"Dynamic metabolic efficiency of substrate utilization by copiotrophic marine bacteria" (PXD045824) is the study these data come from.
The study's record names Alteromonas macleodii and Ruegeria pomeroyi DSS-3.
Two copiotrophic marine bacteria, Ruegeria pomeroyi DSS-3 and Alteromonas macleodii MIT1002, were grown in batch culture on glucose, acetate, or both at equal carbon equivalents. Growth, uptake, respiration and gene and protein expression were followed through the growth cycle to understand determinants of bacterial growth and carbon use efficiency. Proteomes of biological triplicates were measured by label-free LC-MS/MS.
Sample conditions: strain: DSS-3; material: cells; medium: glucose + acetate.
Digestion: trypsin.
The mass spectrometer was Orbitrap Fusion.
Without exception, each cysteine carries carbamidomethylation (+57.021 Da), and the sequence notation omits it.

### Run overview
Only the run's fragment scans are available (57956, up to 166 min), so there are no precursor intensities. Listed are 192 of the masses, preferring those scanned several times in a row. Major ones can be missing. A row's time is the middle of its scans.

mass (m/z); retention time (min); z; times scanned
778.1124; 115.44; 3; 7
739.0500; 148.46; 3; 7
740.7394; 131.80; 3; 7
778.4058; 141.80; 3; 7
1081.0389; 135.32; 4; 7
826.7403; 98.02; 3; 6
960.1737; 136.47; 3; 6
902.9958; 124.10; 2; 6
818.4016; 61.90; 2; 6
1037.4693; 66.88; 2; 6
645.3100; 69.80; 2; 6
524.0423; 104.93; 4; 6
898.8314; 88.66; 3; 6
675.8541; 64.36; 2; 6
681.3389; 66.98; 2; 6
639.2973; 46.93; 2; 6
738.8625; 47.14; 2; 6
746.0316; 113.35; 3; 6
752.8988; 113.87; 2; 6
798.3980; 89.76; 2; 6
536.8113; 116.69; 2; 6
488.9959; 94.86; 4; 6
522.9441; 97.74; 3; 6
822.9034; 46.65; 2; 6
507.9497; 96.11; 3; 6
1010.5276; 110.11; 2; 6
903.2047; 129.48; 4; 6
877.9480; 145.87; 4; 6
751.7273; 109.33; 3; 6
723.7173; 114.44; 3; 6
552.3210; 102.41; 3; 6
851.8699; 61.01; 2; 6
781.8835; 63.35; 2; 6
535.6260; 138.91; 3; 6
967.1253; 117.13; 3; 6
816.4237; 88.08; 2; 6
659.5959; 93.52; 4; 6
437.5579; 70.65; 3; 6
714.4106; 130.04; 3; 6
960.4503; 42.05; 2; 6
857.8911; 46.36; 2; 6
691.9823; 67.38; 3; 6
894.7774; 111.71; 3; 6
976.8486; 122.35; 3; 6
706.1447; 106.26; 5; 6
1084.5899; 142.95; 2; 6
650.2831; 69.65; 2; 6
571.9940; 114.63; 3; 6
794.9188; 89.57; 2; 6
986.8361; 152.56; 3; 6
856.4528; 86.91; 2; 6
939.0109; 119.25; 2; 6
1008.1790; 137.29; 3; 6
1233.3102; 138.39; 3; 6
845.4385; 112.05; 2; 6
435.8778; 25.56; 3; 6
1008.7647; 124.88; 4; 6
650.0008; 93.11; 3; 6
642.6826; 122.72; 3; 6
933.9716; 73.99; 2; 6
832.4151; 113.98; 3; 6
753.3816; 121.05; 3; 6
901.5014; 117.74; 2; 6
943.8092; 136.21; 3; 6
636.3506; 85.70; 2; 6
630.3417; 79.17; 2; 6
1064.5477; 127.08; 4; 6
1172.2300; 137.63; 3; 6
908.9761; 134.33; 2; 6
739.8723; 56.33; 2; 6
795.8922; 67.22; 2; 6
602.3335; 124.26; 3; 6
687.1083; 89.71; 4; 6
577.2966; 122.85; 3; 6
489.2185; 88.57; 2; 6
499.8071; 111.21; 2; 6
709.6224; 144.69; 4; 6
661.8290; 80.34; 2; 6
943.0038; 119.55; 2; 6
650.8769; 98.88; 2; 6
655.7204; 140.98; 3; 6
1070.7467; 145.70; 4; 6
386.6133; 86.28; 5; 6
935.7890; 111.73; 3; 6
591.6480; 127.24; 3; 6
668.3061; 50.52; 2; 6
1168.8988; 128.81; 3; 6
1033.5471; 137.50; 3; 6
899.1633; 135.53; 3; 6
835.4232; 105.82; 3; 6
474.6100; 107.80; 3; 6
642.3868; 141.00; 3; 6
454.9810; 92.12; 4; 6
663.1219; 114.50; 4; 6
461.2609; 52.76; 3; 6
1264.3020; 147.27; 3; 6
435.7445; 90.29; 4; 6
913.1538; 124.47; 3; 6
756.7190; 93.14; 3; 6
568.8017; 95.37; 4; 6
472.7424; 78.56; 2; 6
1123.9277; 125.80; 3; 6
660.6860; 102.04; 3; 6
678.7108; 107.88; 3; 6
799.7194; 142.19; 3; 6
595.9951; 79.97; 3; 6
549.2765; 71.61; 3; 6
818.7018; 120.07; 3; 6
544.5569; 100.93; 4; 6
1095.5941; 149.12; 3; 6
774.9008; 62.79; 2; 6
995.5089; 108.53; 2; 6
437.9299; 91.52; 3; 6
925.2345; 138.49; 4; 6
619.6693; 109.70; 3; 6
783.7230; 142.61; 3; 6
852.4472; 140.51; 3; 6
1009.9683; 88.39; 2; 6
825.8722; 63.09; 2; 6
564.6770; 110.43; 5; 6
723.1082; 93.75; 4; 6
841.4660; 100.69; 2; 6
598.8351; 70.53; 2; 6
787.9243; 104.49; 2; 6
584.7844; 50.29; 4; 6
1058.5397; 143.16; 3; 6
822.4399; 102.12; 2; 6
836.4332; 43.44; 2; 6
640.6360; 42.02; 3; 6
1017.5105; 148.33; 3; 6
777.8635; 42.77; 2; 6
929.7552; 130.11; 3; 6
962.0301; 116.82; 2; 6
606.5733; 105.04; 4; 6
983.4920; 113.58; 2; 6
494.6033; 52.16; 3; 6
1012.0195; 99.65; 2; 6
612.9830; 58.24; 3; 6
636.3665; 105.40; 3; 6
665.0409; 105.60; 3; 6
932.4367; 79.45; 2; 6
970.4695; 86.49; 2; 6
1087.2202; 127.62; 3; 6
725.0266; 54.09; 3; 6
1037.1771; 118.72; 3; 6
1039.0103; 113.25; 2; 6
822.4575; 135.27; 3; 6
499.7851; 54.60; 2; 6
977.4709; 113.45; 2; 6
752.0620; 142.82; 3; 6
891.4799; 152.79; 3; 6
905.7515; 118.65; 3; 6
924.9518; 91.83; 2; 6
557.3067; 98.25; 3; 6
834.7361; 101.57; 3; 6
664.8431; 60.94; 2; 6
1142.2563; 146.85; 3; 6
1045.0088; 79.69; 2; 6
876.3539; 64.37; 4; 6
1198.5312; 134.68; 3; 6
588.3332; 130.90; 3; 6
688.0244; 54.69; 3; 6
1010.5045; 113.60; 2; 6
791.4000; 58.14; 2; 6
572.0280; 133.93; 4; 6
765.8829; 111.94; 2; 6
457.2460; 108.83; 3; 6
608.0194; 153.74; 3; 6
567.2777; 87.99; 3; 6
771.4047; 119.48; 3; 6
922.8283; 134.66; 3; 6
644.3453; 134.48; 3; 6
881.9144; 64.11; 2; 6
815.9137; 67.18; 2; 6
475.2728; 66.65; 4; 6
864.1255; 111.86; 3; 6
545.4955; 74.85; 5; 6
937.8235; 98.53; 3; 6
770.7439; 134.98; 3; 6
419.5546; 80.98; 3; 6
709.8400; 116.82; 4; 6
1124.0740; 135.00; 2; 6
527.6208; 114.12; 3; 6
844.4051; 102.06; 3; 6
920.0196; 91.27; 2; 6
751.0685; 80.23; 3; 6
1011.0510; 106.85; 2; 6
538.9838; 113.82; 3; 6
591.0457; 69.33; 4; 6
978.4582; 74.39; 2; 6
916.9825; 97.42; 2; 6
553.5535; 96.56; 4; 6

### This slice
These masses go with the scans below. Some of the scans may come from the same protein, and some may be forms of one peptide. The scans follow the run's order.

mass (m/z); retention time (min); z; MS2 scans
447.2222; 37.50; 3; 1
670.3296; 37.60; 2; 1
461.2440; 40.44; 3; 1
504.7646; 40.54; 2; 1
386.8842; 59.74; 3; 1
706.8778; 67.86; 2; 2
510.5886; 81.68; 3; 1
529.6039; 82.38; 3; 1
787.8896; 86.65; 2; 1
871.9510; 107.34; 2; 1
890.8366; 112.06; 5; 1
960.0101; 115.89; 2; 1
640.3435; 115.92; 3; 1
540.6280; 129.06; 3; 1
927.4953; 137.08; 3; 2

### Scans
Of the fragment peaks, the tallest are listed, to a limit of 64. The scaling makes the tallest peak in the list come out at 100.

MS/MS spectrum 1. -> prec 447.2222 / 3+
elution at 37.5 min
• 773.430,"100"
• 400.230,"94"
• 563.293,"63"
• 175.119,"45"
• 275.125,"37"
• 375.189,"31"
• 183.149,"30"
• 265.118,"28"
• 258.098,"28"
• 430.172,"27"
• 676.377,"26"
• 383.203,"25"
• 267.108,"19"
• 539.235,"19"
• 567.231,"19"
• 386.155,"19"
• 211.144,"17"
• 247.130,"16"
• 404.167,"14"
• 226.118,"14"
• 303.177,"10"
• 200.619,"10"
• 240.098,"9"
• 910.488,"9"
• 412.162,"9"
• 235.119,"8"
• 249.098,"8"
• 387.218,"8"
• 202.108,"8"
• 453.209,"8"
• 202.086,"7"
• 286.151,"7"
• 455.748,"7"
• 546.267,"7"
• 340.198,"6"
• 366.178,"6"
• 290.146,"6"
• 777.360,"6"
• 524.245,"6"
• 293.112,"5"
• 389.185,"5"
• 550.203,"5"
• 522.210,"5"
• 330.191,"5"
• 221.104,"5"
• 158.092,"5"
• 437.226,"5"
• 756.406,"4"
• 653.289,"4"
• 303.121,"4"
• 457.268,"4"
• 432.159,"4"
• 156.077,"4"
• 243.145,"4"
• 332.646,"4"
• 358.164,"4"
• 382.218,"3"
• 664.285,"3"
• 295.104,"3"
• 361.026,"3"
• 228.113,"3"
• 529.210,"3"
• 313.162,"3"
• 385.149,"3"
Sequence: YEHHPLYPQR, 99%
Source protein: Diaminopimelate epimerase (dapF, Q5LX66)
Assigned peaks: y1-NH3 at 158.09 | y1 at 175.12 | int. PL-CO at 183.15 | y3++ at 200.62 | int. PL at 211.14 | int. PQ at 226.12 | int. HP at 235.12 | int. HH-CO at 247.13 | int. EH-H2O at 249.10 | a2 at 265.12 | int. EH at 267.11 | int. HH at 275.13 | y2-NH3 at 286.15 | b2 at 293.11 | y2 at 303.18 | b5++ at 332.65 | y3-H2O at 382.22 | y3-NH3 at 383.20 | int. EHH-H2O at 386.16 | y6++ at 387.22 | b6++ at 389.19 | y3 at 400.23 | int. EHH at 404.17 | b3-H2O at 412.16 | b3 at 430.17 | y7++ at 455.75 | a4 at 539.24 | y4-NH3 at 546.27 | y4 at 563.29 | b4 at 567.23 | b5 at 664.29 | y5 at 676.38 | y6-NH3 at 756.41 | y6 at 773.43 | b6 at 777.36 | y7 at 910.49

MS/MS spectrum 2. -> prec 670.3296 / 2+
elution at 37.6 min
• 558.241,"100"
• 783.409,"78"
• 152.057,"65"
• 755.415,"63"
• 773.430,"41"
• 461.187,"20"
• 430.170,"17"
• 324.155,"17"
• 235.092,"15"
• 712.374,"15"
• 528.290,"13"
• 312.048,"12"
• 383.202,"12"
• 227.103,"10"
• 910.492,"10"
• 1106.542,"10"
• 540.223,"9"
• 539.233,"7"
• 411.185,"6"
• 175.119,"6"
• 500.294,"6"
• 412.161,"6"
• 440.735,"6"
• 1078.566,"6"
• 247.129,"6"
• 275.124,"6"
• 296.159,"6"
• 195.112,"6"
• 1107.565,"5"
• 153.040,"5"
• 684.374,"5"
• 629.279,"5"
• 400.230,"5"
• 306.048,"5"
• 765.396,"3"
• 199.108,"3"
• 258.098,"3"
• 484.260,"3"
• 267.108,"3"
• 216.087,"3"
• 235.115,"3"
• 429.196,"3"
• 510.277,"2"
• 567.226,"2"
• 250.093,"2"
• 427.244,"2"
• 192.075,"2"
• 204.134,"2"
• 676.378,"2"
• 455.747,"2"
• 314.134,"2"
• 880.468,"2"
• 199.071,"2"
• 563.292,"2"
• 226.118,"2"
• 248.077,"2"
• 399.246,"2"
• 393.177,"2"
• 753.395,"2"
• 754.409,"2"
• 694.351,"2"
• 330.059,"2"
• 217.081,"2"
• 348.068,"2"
The same neutral mass as scan 1, at another charge and at about the same time. The peaks in common include scan 1's b4, y1, y3, y4, y5, y6, y7 and y7++.
Sequence: YEHHPLYPQR, 99%
Source protein: Diaminopimelate epimerase (dapF, Q5LX66)
Assigned peaks: y1 at 175.12 | y3-NH3 at 383.20 | y3 at 400.23 | b3-H2O at 412.16 | b3 at 430.17 | y7++ at 455.75 | a4 at 539.23 | y4 at 563.29 | b4 at 567.23 | y5 at 676.38 | y6 at 773.43 | y7 at 910.49
Looks chimeric with: RAGAATPSAPPESE (2+), giving y2 at 235.09 | b5 at 427.24 | y4 at 461.19 | b6 at 528.29 | y5 at 558.24 | y6 at 629.28 | b8 at 712.37 | b9 at 783.41 | b10 at 880.47

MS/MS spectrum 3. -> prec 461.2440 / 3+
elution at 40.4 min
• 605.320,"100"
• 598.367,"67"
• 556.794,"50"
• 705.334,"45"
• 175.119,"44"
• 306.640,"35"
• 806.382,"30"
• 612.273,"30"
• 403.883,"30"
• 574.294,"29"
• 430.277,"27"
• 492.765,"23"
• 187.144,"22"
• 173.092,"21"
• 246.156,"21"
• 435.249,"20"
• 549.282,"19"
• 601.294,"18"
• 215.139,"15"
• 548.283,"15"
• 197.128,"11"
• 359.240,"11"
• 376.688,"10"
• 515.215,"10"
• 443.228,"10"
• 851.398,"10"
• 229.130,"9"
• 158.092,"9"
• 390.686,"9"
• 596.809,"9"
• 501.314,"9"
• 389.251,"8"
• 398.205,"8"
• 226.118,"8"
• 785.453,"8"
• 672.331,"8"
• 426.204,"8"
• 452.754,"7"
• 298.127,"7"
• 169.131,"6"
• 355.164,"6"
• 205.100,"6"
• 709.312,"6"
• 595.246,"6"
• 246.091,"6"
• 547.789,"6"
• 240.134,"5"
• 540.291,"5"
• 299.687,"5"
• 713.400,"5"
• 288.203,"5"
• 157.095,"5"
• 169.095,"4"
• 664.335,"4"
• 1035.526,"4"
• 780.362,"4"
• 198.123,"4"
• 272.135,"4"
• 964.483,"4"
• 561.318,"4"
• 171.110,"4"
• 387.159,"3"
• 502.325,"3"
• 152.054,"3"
Sequence: TAPQDRDPAAIAR, 99%
Source protein: Glutathione S-transferase family protein (SPO1343, Q5LTS0)
Assigned peaks: y1-NH3 at 158.09 | b2 at 173.09 | y1 at 175.12 | int. PQ-CO at 198.12 | int. PQ at 226.12 | y2-NH3 at 229.13 | int. PAA at 240.13 | y2 at 246.16 | int. DR at 272.14 | y6++ at 299.69 | int. DPAA at 355.16 | y3 at 359.24 | int. DRD at 387.16 | b4 at 398.21 | y11+++ at 403.88 | y4 at 430.28 | y8++ at 435.25 | y9++ at 492.77 | y5 at 501.31 | y10-H2O++ at 547.79 | y10-NH3++ at 548.28 | y10++ at 556.79 | y11-NH3++ at 596.81 | y6 at 598.37 | y11++ at 605.32 | int. PQDRD at 612.27 | y7 at 713.40

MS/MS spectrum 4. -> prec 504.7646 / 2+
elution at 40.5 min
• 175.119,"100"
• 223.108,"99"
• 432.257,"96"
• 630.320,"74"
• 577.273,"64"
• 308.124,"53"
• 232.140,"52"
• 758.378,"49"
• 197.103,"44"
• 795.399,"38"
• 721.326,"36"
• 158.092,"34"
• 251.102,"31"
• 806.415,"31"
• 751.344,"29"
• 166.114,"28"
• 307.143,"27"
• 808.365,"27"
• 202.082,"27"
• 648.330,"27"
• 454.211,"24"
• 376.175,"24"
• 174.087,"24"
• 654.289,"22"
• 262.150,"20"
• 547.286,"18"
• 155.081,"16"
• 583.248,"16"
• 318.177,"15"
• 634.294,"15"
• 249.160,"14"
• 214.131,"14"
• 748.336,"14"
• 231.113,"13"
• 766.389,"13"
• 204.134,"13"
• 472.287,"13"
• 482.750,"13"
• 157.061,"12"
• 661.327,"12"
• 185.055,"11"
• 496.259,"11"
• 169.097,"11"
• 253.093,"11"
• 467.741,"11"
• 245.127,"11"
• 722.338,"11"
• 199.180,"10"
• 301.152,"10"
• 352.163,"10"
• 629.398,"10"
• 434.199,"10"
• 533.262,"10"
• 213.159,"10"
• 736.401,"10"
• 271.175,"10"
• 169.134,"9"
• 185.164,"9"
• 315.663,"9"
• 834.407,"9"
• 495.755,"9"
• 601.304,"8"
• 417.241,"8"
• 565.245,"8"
Sequence: GRFTDSGLR, 98%
Source protein: ABC transporter, permease protein (SPO0433, Q5LWA9)
Assigned peaks: y1-NH3 at 158.09 | y1 at 175.12 | b2-NH3 at 197.10 | b2 at 214.13 | y2-NH3 at 271.18 | y6-H2O++ at 315.66 | b7-H2O++ at 352.16 | y4 at 432.26 | y8-NH3++ at 467.74 | parent-H2O++ at 495.76 | y5 at 547.29 | b5 at 577.27 | y6-H2O at 630.32 | y6 at 648.33 | b7 at 721.33 | y7 at 795.40 | a8 at 806.42 | b8 at 834.41
Looks chimeric with: NSGPAEFCK (2+), giving b2 at 202.08 | y2 at 307.14 | y3 at 454.21 | y5 at 654.29 | y6 at 751.34 | y7 at 808.37

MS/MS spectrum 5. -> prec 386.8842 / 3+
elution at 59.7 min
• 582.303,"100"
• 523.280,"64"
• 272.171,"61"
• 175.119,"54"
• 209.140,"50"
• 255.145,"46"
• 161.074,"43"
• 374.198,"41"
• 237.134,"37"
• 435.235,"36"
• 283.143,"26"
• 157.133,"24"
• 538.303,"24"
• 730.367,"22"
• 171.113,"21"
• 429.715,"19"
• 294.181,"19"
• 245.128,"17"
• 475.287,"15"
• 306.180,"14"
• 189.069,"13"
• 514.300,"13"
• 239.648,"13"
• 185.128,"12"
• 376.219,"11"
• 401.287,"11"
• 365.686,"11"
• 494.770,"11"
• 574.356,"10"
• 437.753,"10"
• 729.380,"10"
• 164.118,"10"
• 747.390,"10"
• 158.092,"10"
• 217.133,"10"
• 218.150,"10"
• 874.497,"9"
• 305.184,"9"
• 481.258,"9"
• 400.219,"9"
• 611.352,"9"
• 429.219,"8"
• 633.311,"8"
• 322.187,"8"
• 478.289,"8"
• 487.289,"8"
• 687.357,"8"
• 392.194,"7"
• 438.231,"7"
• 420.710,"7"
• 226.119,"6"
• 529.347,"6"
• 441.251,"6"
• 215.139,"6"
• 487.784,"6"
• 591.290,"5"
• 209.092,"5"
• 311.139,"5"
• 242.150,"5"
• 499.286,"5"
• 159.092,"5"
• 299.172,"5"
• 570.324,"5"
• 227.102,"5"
Sequence: LGLQPGDRFR, 99%
Source protein: ABC transporter, permease protein (SPO0433, Q5LWA9)
Assigned peaks: y1-NH3 at 158.09 | b2 at 171.11 | y1 at 175.12 | y3++ at 239.65 | int. GLQ at 299.17 | y2 at 322.19 | y6-NH3++ at 365.69 | y6++ at 374.20 | y7-H2O++ at 429.22 | y7-NH3++ at 429.72 | y7++ at 438.23 | y3 at 478.29 | y8++ at 494.77 | y9++ at 523.28 | y5-NH3 at 633.31 | y6-H2O at 729.38 | y6-NH3 at 730.37 | y6 at 747.39

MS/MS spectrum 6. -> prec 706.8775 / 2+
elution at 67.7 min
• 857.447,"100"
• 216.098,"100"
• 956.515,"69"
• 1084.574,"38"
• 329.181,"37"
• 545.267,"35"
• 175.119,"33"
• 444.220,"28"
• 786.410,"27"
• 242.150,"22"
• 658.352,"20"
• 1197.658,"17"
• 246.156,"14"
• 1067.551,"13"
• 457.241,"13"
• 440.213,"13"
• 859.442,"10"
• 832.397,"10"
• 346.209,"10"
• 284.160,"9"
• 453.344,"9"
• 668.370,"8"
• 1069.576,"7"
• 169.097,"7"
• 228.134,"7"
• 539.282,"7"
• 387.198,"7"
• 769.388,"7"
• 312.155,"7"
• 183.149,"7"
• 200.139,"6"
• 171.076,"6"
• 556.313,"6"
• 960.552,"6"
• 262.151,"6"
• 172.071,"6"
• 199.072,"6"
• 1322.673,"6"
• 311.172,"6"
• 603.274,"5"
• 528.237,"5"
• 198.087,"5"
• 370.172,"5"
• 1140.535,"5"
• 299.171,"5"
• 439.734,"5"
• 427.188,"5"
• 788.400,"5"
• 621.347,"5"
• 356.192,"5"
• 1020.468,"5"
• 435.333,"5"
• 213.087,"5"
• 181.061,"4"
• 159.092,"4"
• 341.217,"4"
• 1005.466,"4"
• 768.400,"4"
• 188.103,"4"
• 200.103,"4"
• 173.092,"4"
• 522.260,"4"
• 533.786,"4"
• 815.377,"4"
Sequence: TNLQVAQITGPDR, 99%
Source protein: Diaminopimelate epimerase (dapF, Q5LX66)
Assigned peaks: y1 at 175.12 | a2 at 188.10 | b2-H2O at 198.09 | b2-NH3 at 199.07 | int. AQ at 200.10 | int. NL-CO at 200.14 | int. PD at 213.09 | b2 at 216.10 | int. NL at 228.13 | int. LQ at 242.15 | int. QVA at 299.17 | b3-H2O at 311.17 | b3-NH3 at 312.16 | b3 at 329.18 | int. LQV at 341.22 | int. NLQ at 356.19 | y3-NH3 at 370.17 | y3 at 387.20 | b4-NH3 at 440.21 | y4 at 444.22 | b4 at 457.24 | y5-NH3 at 528.24 | y10-H2O++ at 533.79 | b5-NH3 at 539.28 | y5 at 545.27 | b5 at 556.31 | y6 at 658.35 | y7-H2O at 768.40 | y7-NH3 at 769.39 | y7 at 786.41 | y8 at 857.45 | y9 at 956.52 | y10-NH3 at 1067.55 | y10 at 1084.57 | y11 at 1197.66

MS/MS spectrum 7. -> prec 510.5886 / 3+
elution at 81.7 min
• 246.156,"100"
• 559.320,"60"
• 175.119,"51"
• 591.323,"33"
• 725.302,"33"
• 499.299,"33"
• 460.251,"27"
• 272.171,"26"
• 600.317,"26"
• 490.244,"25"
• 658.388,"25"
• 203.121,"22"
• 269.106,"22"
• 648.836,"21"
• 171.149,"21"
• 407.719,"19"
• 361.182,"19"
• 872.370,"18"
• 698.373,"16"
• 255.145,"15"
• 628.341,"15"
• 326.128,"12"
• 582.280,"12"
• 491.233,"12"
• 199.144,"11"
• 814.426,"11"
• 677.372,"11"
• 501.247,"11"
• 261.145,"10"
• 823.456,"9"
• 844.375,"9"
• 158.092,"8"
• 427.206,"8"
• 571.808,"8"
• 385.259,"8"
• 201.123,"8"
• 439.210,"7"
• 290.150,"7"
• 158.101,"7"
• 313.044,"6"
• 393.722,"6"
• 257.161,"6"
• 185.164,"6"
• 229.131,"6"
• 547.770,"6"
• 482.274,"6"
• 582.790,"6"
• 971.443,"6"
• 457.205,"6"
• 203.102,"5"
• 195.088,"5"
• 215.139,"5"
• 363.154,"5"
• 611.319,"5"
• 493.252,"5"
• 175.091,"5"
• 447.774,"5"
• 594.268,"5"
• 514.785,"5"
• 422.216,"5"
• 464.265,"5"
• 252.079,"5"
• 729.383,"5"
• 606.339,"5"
Sequence: MHGLGNDFVVVDAR, 99%
Source protein: Diaminopimelate epimerase (dapF, Q5LX66)
Assigned peaks: y1-NH3 at 158.09 | int. VV-CO at 171.15 | y1 at 175.12 | int. HG at 195.09 | int. VV at 199.14 | y2-NH3 at 229.13 | y2 at 246.16 | b2 at 269.11 | b3 at 326.13 | y3 at 361.18 | b7++ at 363.15 | b4 at 439.21 | y4 at 460.25 | y5 at 559.32 | y6 at 658.39 | b7 at 725.30 | a8 at 844.38 | b8 at 872.37 | b9 at 971.44
Looks chimeric with: AGGVHALAHITGGGLTENLPR (4+), giving y2 at 272.17 | b5 at 422.22 | b6 at 493.25 | y4 at 499.30 | b7 at 606.34 | y5 at 628.34 | b8 at 677.37 | y6 at 729.38 | b9 at 814.43

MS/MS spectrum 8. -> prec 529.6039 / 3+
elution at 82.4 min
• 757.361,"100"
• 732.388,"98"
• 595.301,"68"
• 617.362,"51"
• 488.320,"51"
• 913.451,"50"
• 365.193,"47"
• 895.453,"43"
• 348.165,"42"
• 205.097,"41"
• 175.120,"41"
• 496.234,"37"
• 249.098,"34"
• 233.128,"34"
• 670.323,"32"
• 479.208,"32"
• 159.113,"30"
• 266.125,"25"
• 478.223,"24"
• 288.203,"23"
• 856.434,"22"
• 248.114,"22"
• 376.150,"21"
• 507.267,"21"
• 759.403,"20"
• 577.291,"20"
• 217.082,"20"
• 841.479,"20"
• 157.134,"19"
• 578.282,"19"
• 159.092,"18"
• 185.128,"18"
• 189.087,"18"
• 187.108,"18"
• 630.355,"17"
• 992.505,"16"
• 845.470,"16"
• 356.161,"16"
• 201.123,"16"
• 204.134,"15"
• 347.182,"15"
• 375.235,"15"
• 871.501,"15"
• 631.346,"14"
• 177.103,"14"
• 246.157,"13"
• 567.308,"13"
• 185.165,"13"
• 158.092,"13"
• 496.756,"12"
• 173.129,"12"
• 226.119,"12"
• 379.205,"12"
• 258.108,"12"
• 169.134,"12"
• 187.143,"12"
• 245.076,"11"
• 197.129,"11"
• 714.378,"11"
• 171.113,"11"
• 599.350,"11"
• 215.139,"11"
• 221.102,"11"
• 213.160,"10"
Sequence: QHVMVPYDELRVT, 99%
Source protein: Glutathione S-transferase family protein (SPO1343, Q5LTS0)
Assigned peaks: int. VP-CO at 169.13 | int. VP at 197.13 | y2-H2O at 201.12 | int. DE-CO at 217.08 | int. DE at 245.08 | b2-H2O at 248.11 | b2-NH3 at 249.10 | b2 at 266.13 | b3-H2O at 347.18 | b3-NH3 at 348.17 | b3 at 365.19 | y3 at 375.24 | int. PYD at 376.15 | b4-H2O at 478.22 | b4-NH3 at 479.21 | y4 at 488.32 | b4 at 496.23 | y8++ at 496.76 | a5 at 567.31 | b5-H2O at 577.29 | b5-NH3 at 578.28 | b5 at 595.30 | y5-H2O at 599.35 | y5 at 617.36 | y6-H2O at 714.38 | y6 at 732.39 | y7 at 895.45 | y8 at 992.51

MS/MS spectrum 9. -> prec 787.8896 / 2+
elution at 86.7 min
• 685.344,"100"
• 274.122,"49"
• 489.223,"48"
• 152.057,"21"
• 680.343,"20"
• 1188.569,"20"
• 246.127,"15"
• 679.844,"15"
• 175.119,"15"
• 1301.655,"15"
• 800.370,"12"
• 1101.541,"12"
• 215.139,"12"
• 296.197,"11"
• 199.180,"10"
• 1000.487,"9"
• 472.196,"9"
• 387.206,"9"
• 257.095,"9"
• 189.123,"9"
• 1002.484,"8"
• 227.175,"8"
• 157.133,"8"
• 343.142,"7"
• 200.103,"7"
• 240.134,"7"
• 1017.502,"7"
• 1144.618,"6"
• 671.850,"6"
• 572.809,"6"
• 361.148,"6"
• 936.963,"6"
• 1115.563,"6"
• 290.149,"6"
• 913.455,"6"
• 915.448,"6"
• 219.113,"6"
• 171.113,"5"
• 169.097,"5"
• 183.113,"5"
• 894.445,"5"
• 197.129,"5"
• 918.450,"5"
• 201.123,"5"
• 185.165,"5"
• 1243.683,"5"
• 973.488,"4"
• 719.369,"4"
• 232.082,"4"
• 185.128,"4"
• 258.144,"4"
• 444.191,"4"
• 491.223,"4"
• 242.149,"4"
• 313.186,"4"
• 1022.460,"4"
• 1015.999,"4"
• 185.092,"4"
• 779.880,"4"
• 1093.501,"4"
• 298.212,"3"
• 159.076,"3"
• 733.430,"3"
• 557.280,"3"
Sequence: ICLSTSLDPVPCGR, 99%
Source protein: Ribonuclease T2 family protein (SPO3567, Q5LMJ6)
Assigned peaks: y1 at 175.12 | int. LS-H2O at 183.11 | int. PV at 197.13 | int. LS at 201.12 | a2 at 246.13 | b2 at 274.12 | b3 at 387.21 | y4-NH3 at 472.20 | y4 at 489.22 | b5-H2O at 557.28 | y6 at 685.34 | y7 at 800.37 | y8 at 913.46 | y9 at 1000.49 | y10 at 1101.54 | y11 at 1188.57 | y12 at 1301.66

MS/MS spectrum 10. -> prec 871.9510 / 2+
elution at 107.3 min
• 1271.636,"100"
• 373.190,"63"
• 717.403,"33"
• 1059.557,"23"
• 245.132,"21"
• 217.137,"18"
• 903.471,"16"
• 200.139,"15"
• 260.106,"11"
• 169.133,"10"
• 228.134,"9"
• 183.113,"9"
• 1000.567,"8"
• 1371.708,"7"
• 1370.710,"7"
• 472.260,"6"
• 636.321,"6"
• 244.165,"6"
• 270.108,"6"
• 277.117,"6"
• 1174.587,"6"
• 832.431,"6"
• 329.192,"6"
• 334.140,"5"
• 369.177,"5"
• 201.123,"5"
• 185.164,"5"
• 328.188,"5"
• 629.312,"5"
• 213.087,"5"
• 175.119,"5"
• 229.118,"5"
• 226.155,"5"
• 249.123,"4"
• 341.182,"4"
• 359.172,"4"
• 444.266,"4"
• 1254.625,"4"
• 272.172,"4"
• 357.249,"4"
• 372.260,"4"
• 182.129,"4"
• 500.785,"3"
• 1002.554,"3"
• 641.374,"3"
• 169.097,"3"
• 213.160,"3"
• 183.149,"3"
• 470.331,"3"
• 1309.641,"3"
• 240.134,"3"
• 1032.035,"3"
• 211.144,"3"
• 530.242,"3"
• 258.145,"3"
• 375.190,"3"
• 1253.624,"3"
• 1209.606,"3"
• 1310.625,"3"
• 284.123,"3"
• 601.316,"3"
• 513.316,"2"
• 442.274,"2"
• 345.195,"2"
Sequence: LMQVPDGVADGFALGPR, 99%
Source protein: ABC transporter, permease protein (SPO0433, Q5LWA9)
Assigned peaks: y1 at 175.12 | int. QV-CO at 200.14 | int. PD at 213.09 | a2 at 217.14 | int. QV at 228.13 | b2 at 245.13 | int. MQ at 260.11 | int. PDG at 270.11 | y2 at 272.17 | y3 at 329.19 | a3 at 345.20 | int. MQV at 359.17 | int. VPDG at 369.18 | b3 at 373.19 | y4 at 442.27 | a4 at 444.27 | b4 at 472.26 | y5 at 513.32 | y13++ at 636.32 | y7 at 717.40 | y8 at 832.43 | y9 at 903.47 | y11 at 1059.56 | y12 at 1174.59 | y13-H2O at 1253.62 | y13-H2O M+1 at 1254.63 | y13 at 1271.64 | y14 at 1370.71 | y14 M+1 at 1371.71

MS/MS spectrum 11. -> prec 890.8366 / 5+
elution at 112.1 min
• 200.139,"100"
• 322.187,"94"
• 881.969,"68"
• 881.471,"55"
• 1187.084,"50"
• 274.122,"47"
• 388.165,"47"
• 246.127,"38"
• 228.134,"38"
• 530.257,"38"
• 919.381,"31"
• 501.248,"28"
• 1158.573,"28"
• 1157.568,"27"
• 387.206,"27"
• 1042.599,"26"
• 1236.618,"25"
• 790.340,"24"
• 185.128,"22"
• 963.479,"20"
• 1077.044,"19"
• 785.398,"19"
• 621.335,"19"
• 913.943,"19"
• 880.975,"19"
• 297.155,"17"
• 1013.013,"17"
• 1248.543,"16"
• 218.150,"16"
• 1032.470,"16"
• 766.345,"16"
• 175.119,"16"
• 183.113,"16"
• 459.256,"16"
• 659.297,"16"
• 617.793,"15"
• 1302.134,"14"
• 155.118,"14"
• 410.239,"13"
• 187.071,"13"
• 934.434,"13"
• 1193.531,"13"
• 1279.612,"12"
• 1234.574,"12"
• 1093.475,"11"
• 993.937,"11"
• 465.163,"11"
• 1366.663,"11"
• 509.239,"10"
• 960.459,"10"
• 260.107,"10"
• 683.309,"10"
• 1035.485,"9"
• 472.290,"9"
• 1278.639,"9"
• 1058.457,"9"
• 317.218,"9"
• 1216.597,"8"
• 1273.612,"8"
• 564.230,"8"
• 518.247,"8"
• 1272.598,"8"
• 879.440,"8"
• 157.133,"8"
Sequence: unidentified

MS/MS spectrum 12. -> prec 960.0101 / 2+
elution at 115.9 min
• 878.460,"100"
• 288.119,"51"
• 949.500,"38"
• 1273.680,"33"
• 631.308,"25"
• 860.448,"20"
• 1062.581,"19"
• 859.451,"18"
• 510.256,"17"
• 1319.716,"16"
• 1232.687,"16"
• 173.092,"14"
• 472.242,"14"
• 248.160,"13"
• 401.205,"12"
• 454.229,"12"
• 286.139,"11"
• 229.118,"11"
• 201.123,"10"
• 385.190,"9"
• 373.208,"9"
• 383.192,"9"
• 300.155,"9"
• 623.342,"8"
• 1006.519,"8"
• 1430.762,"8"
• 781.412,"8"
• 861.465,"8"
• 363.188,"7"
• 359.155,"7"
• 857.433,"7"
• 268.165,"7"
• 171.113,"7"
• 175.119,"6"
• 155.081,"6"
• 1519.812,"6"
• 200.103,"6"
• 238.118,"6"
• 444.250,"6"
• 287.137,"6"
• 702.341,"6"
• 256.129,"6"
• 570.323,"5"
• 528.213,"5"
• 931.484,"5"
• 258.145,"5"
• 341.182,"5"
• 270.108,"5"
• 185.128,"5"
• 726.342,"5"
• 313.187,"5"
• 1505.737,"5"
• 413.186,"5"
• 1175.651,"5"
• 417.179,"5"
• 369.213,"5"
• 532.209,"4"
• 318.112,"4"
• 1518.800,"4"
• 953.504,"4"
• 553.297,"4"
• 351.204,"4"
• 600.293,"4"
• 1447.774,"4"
Sequence: TADLAQSGLLAPGTLFDTK, 99%
Source protein: ABC transporter, permease protein (SPO0433, Q5LWA9)
Assigned peaks: b2-H2O at 155.08 | int. GL at 171.11 | b2 at 173.09 | int. LA at 185.13 | int. AQ at 200.10 | int. DL-CO at 201.12 | int. DL at 229.12 | int. PGT-H2O at 238.12 | y2 at 248.16 | int. PGT at 256.13 | int. SGL at 258.15 | b3-H2O at 270.11 | int. AQS at 287.14 | b3 at 288.12 | int. ADL at 300.16 | int. LAQ at 313.19 | y3 at 363.19 | int. PGTL at 369.21 | a4 at 373.21 | b4-H2O at 383.19 | b4 at 401.21 | b5-H2O at 454.23 | b5 at 472.24 | y4 at 510.26 | b6 at 600.29 | y5 at 623.34 | int. PGTLFD at 631.31 | b8-H2O at 726.34 | y7 at 781.41 | b9 at 857.43 | y8-H2O at 860.45 | y8 at 878.46 | y9-H2O at 931.48 | y9 at 949.50 | b10-NH3 at 953.50 | y10 at 1062.58 | y11 at 1175.65 | y12 at 1232.69 | y13 at 1319.72 | y14-NH3 at 1430.76 | y14 at 1447.77 | y15 at 1518.80 | y15 M+1 at 1519.81
Looks chimeric with: EMGIDVPGLFPATGADTVK (2+), giving b3 at 318.11 | y9 at 859.45 | y10 at 1006.52 | y13 at 1273.68

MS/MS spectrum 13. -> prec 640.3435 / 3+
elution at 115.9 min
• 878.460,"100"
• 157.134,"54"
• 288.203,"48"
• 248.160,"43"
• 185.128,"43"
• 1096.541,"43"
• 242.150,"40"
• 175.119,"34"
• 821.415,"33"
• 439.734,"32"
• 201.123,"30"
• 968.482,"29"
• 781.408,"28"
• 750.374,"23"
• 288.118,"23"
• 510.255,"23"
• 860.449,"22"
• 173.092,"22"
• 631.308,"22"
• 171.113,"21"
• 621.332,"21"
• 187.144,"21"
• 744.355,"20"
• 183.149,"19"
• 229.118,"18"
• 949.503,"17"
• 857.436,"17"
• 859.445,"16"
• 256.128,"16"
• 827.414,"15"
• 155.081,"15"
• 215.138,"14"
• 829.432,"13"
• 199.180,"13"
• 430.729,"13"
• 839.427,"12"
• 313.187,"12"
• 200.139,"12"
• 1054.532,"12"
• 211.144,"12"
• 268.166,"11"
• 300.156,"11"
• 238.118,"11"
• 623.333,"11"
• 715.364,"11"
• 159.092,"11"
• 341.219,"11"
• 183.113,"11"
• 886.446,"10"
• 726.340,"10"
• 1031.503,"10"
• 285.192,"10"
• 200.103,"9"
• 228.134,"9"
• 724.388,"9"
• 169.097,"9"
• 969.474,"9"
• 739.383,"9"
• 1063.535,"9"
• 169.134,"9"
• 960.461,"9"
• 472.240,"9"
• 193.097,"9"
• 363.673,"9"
The same neutral mass as scan 12, in a different charge state and at about the same time. Recurring here: that scan's b3, b5, b9, y2, y4, y7, y8 and y9.
Sequence: TADLAQSGLLAPGTLFDTK, 99%
Source protein: ABC transporter, permease protein (SPO0433, Q5LWA9)
Assigned peaks: b2-H2O at 155.08 | b2 at 173.09 | int. PGT-H2O at 238.12 | y2 at 248.16 | int. PGT at 256.13 | b3 at 288.12 | int. ADL at 300.16 | int. LAQ at 313.19 | y8-H2O++ at 430.73 | y8++ at 439.73 | b5 at 472.24 | y4 at 510.26 | int. PGTLFD at 631.31 | y6 at 724.39 | b8-H2O at 726.34 | b8 at 744.36 | y7 at 781.41 | b9-H2O at 839.43 | b9 at 857.44 | y8-H2O at 860.45 | y8 at 878.46 | y9 at 949.50

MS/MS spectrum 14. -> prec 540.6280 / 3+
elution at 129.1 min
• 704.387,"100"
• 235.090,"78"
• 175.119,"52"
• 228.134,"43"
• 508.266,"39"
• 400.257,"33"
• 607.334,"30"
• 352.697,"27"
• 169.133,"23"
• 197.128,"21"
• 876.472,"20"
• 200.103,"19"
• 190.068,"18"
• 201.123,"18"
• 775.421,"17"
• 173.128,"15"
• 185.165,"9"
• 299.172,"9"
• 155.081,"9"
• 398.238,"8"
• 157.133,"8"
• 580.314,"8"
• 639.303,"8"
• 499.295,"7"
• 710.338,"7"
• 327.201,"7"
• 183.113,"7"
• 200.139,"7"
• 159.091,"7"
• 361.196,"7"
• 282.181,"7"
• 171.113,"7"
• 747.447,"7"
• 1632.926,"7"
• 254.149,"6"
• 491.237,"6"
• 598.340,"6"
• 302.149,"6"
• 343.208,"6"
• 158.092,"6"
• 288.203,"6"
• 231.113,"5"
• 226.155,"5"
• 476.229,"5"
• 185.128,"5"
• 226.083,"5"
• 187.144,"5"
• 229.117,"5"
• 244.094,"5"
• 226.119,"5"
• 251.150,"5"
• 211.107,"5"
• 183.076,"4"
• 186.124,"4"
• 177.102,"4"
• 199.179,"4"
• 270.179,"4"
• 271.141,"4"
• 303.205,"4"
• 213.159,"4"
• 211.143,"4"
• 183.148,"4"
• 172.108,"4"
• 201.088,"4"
Sequence: LNVAQAFTAPVFWR, 99%
Source protein: Glutathione S-transferase family protein (SPO1343, Q5LTS0)
Assigned peaks: y1-NH3 at 158.09 | immonium W at 159.09 | int. PV-CO at 169.13 | int. VA at 171.11 | int. AQ-CO at 172.11 | y1 at 175.12 | int. PV at 197.13 | int. AQ at 200.10 | a2 at 200.14 | b2-NH3 at 211.11 | b2 at 228.13 | int. AQA at 271.14 | int. VAQ at 299.17 | b3 at 327.20 | y5++ at 352.70 | y2 at 361.20 | b4 at 398.24 | y3-NH3 at 491.24 | y3 at 508.27 | b6-NH3 at 580.31 | y4 at 607.33 | y5 at 704.39 | y6 at 775.42 | y7 at 876.47

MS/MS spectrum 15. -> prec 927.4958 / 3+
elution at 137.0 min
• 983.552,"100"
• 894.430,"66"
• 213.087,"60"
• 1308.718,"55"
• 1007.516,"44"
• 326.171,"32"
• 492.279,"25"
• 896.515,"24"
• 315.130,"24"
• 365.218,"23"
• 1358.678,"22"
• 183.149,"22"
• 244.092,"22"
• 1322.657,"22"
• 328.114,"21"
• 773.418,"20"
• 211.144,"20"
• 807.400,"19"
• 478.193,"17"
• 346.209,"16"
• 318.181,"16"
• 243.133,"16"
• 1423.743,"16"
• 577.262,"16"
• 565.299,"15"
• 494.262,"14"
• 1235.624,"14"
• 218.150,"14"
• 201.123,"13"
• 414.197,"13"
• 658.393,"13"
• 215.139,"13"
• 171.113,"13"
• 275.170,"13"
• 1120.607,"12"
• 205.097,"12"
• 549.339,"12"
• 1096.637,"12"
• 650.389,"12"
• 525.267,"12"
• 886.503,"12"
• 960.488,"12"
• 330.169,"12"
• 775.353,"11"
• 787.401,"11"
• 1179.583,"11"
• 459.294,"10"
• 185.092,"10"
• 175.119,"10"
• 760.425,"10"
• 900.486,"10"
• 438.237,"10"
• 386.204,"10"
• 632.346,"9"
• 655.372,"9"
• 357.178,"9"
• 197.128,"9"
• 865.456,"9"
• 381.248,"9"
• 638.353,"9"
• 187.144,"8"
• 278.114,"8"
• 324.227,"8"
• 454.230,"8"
Sequence: AVDGAYPLLGSVTLDPDLPLDQALAGAK, 99%
Source protein: ABC transporter, permease protein (SPO0433, Q5LWA9)
Assigned peaks: b2 at 171.11 | y2-NH3 at 201.12 | y2 at 218.15 | int. DGA at 244.09 | y3 at 275.17 | int. DQA at 315.13 | int. PLL at 324.23 | int. LDP at 326.17 | int. DPD at 328.11 | y4 at 346.21 | int. LDQ at 357.18 | int. PLLG at 381.25 | a5 at 386.20 | b5 at 414.20 | int. PLDQ at 454.23 | y5 at 459.29 | y10++ at 492.28 | int. PLDQA at 525.27 | b6 at 577.26 | int. PLDQAL at 638.35 | y7 at 658.39 | y8 at 773.42 | b8 at 787.40 | y9 at 886.50 | b9 at 900.49 | y10 at 983.55 | y11 at 1096.64 | y13 at 1308.72 | y14 at 1423.74
Looks chimeric with: GFIEEQAGGTLENLSDILSNQAEFAK (3+), giving b2 at 205.10 | b3 at 318.18 | y3 at 365.22 | y4 at 494.26 | y5 at 565.30 | y7 at 807.40 | y8 at 894.43 | y9 at 1007.52 | y10 at 1120.61 | y11 at 1235.62 | y12 at 1322.66

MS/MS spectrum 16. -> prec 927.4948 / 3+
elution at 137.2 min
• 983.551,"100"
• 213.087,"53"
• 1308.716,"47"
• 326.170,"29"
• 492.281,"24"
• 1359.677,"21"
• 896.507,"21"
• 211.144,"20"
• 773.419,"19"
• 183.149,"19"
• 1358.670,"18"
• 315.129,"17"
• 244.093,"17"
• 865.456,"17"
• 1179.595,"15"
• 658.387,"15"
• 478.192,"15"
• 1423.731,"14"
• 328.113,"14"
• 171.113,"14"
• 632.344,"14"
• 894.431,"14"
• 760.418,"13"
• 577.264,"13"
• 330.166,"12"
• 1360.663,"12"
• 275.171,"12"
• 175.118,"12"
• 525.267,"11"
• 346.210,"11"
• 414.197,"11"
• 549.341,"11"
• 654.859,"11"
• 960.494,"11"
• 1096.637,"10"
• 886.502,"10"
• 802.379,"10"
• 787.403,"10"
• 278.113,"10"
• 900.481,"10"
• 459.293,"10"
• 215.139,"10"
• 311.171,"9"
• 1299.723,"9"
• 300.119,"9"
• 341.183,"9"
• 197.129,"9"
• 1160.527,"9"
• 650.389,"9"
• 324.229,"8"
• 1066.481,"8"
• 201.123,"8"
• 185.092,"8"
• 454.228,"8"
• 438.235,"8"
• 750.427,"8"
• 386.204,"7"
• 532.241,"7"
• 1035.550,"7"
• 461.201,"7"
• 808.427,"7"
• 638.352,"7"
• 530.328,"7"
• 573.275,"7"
The same precursor as scan 15 and at about the same time. The peaks in common include scan 15's y7, y8, y9, y10, y10++, y11, y13 and y14.
Sequence: AVDGAYPLLGSVTLDPDLPLDQALAGAK, 99%
Source protein: ABC transporter, permease protein (SPO0433, Q5LWA9)
Assigned peaks: b2 at 171.11 | y2-NH3 at 201.12 | int. DGA at 244.09 | y3 at 275.17 | int. DQA at 315.13 | int. PLL at 324.23 | int. LDP at 326.17 | int. DPD at 328.11 | int. TLD at 330.17 | y4 at 346.21 | a5 at 386.20 | b5 at 414.20 | int. PLDQ at 454.23 | y5 at 459.29 | y10++ at 492.28 | int. PLDQA at 525.27 | y6 at 530.33 | b6 at 577.26 | int. PLDQAL at 638.35 | y13++ at 654.86 | y7 at 658.39 | y8 at 773.42 | b8 at 787.40 | y9 at 886.50 | b9 at 900.48 | y10 at 983.55 | y11 at 1096.64 | y13 at 1308.72 | y14 at 1423.73

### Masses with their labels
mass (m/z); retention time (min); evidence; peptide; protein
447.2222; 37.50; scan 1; YEHHPLYPQR; dapF
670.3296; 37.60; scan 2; YEHHPLYPQR; dapF
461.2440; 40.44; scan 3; TAPQDRDPAAIAR; Glutathione S-transferase family protein (Q5LTS0)
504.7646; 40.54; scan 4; GRFTDSGLR; ABC transporter, permease protein (Q5LWA9)
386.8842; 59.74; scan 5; LGLQPGDRFR; ABC transporter, permease protein (Q5LWA9)
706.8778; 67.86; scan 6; TNLQVAQITGPDR; dapF
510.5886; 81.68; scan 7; MHGLGNDFVVVDAR; dapF
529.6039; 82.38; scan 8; QHVMVPYDELRVT; Glutathione S-transferase family protein (Q5LTS0)
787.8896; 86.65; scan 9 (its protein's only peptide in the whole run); ICLSTSLDPVPCGR; Ribonuclease T2 family protein (Q5LMJ6) (rests on one peptide)
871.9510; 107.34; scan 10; LMQVPDGVADGFALGPR; ABC transporter, permease protein (Q5LWA9)
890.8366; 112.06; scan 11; unassigned; -
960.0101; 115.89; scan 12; TADLAQSGLLAPGTLFDTK; ABC transporter, permease protein (Q5LWA9)
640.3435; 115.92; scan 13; TADLAQSGLLAPGTLFDTK; ABC transporter, permease protein (Q5LWA9)
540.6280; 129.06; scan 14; LNVAQAFTAPVFWR; Glutathione S-transferase family protein (Q5LTS0)
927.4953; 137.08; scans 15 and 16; AVDGAYPLLGSVTLDPDLPLDQALAGAK; ABC transporter, permease protein (Q5LWA9)

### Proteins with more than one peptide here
- Scans 1, 2, 6 and 7: 3 peptides of Diaminopimelate epimerase (dapF, Q5LX66). These scans cover residues 6-19 and 169-191 of its 269 residues.
- Scans 3, 8 and 14: 3 peptides of Glutathione S-transferase family protein (SPO1343, Q5LTS0). These scans cover residues 103-116, 120-132 and 201-213 of its 213 residues.
- Scans 4, 5, 10, 12, 13, 15 and 16: 5 peptides of ABC transporter, permease protein (SPO0433, Q5LWA9). These scans cover residues 108-135, 150-159, 171-187, 192-210 and 230-238 of its 838 residues.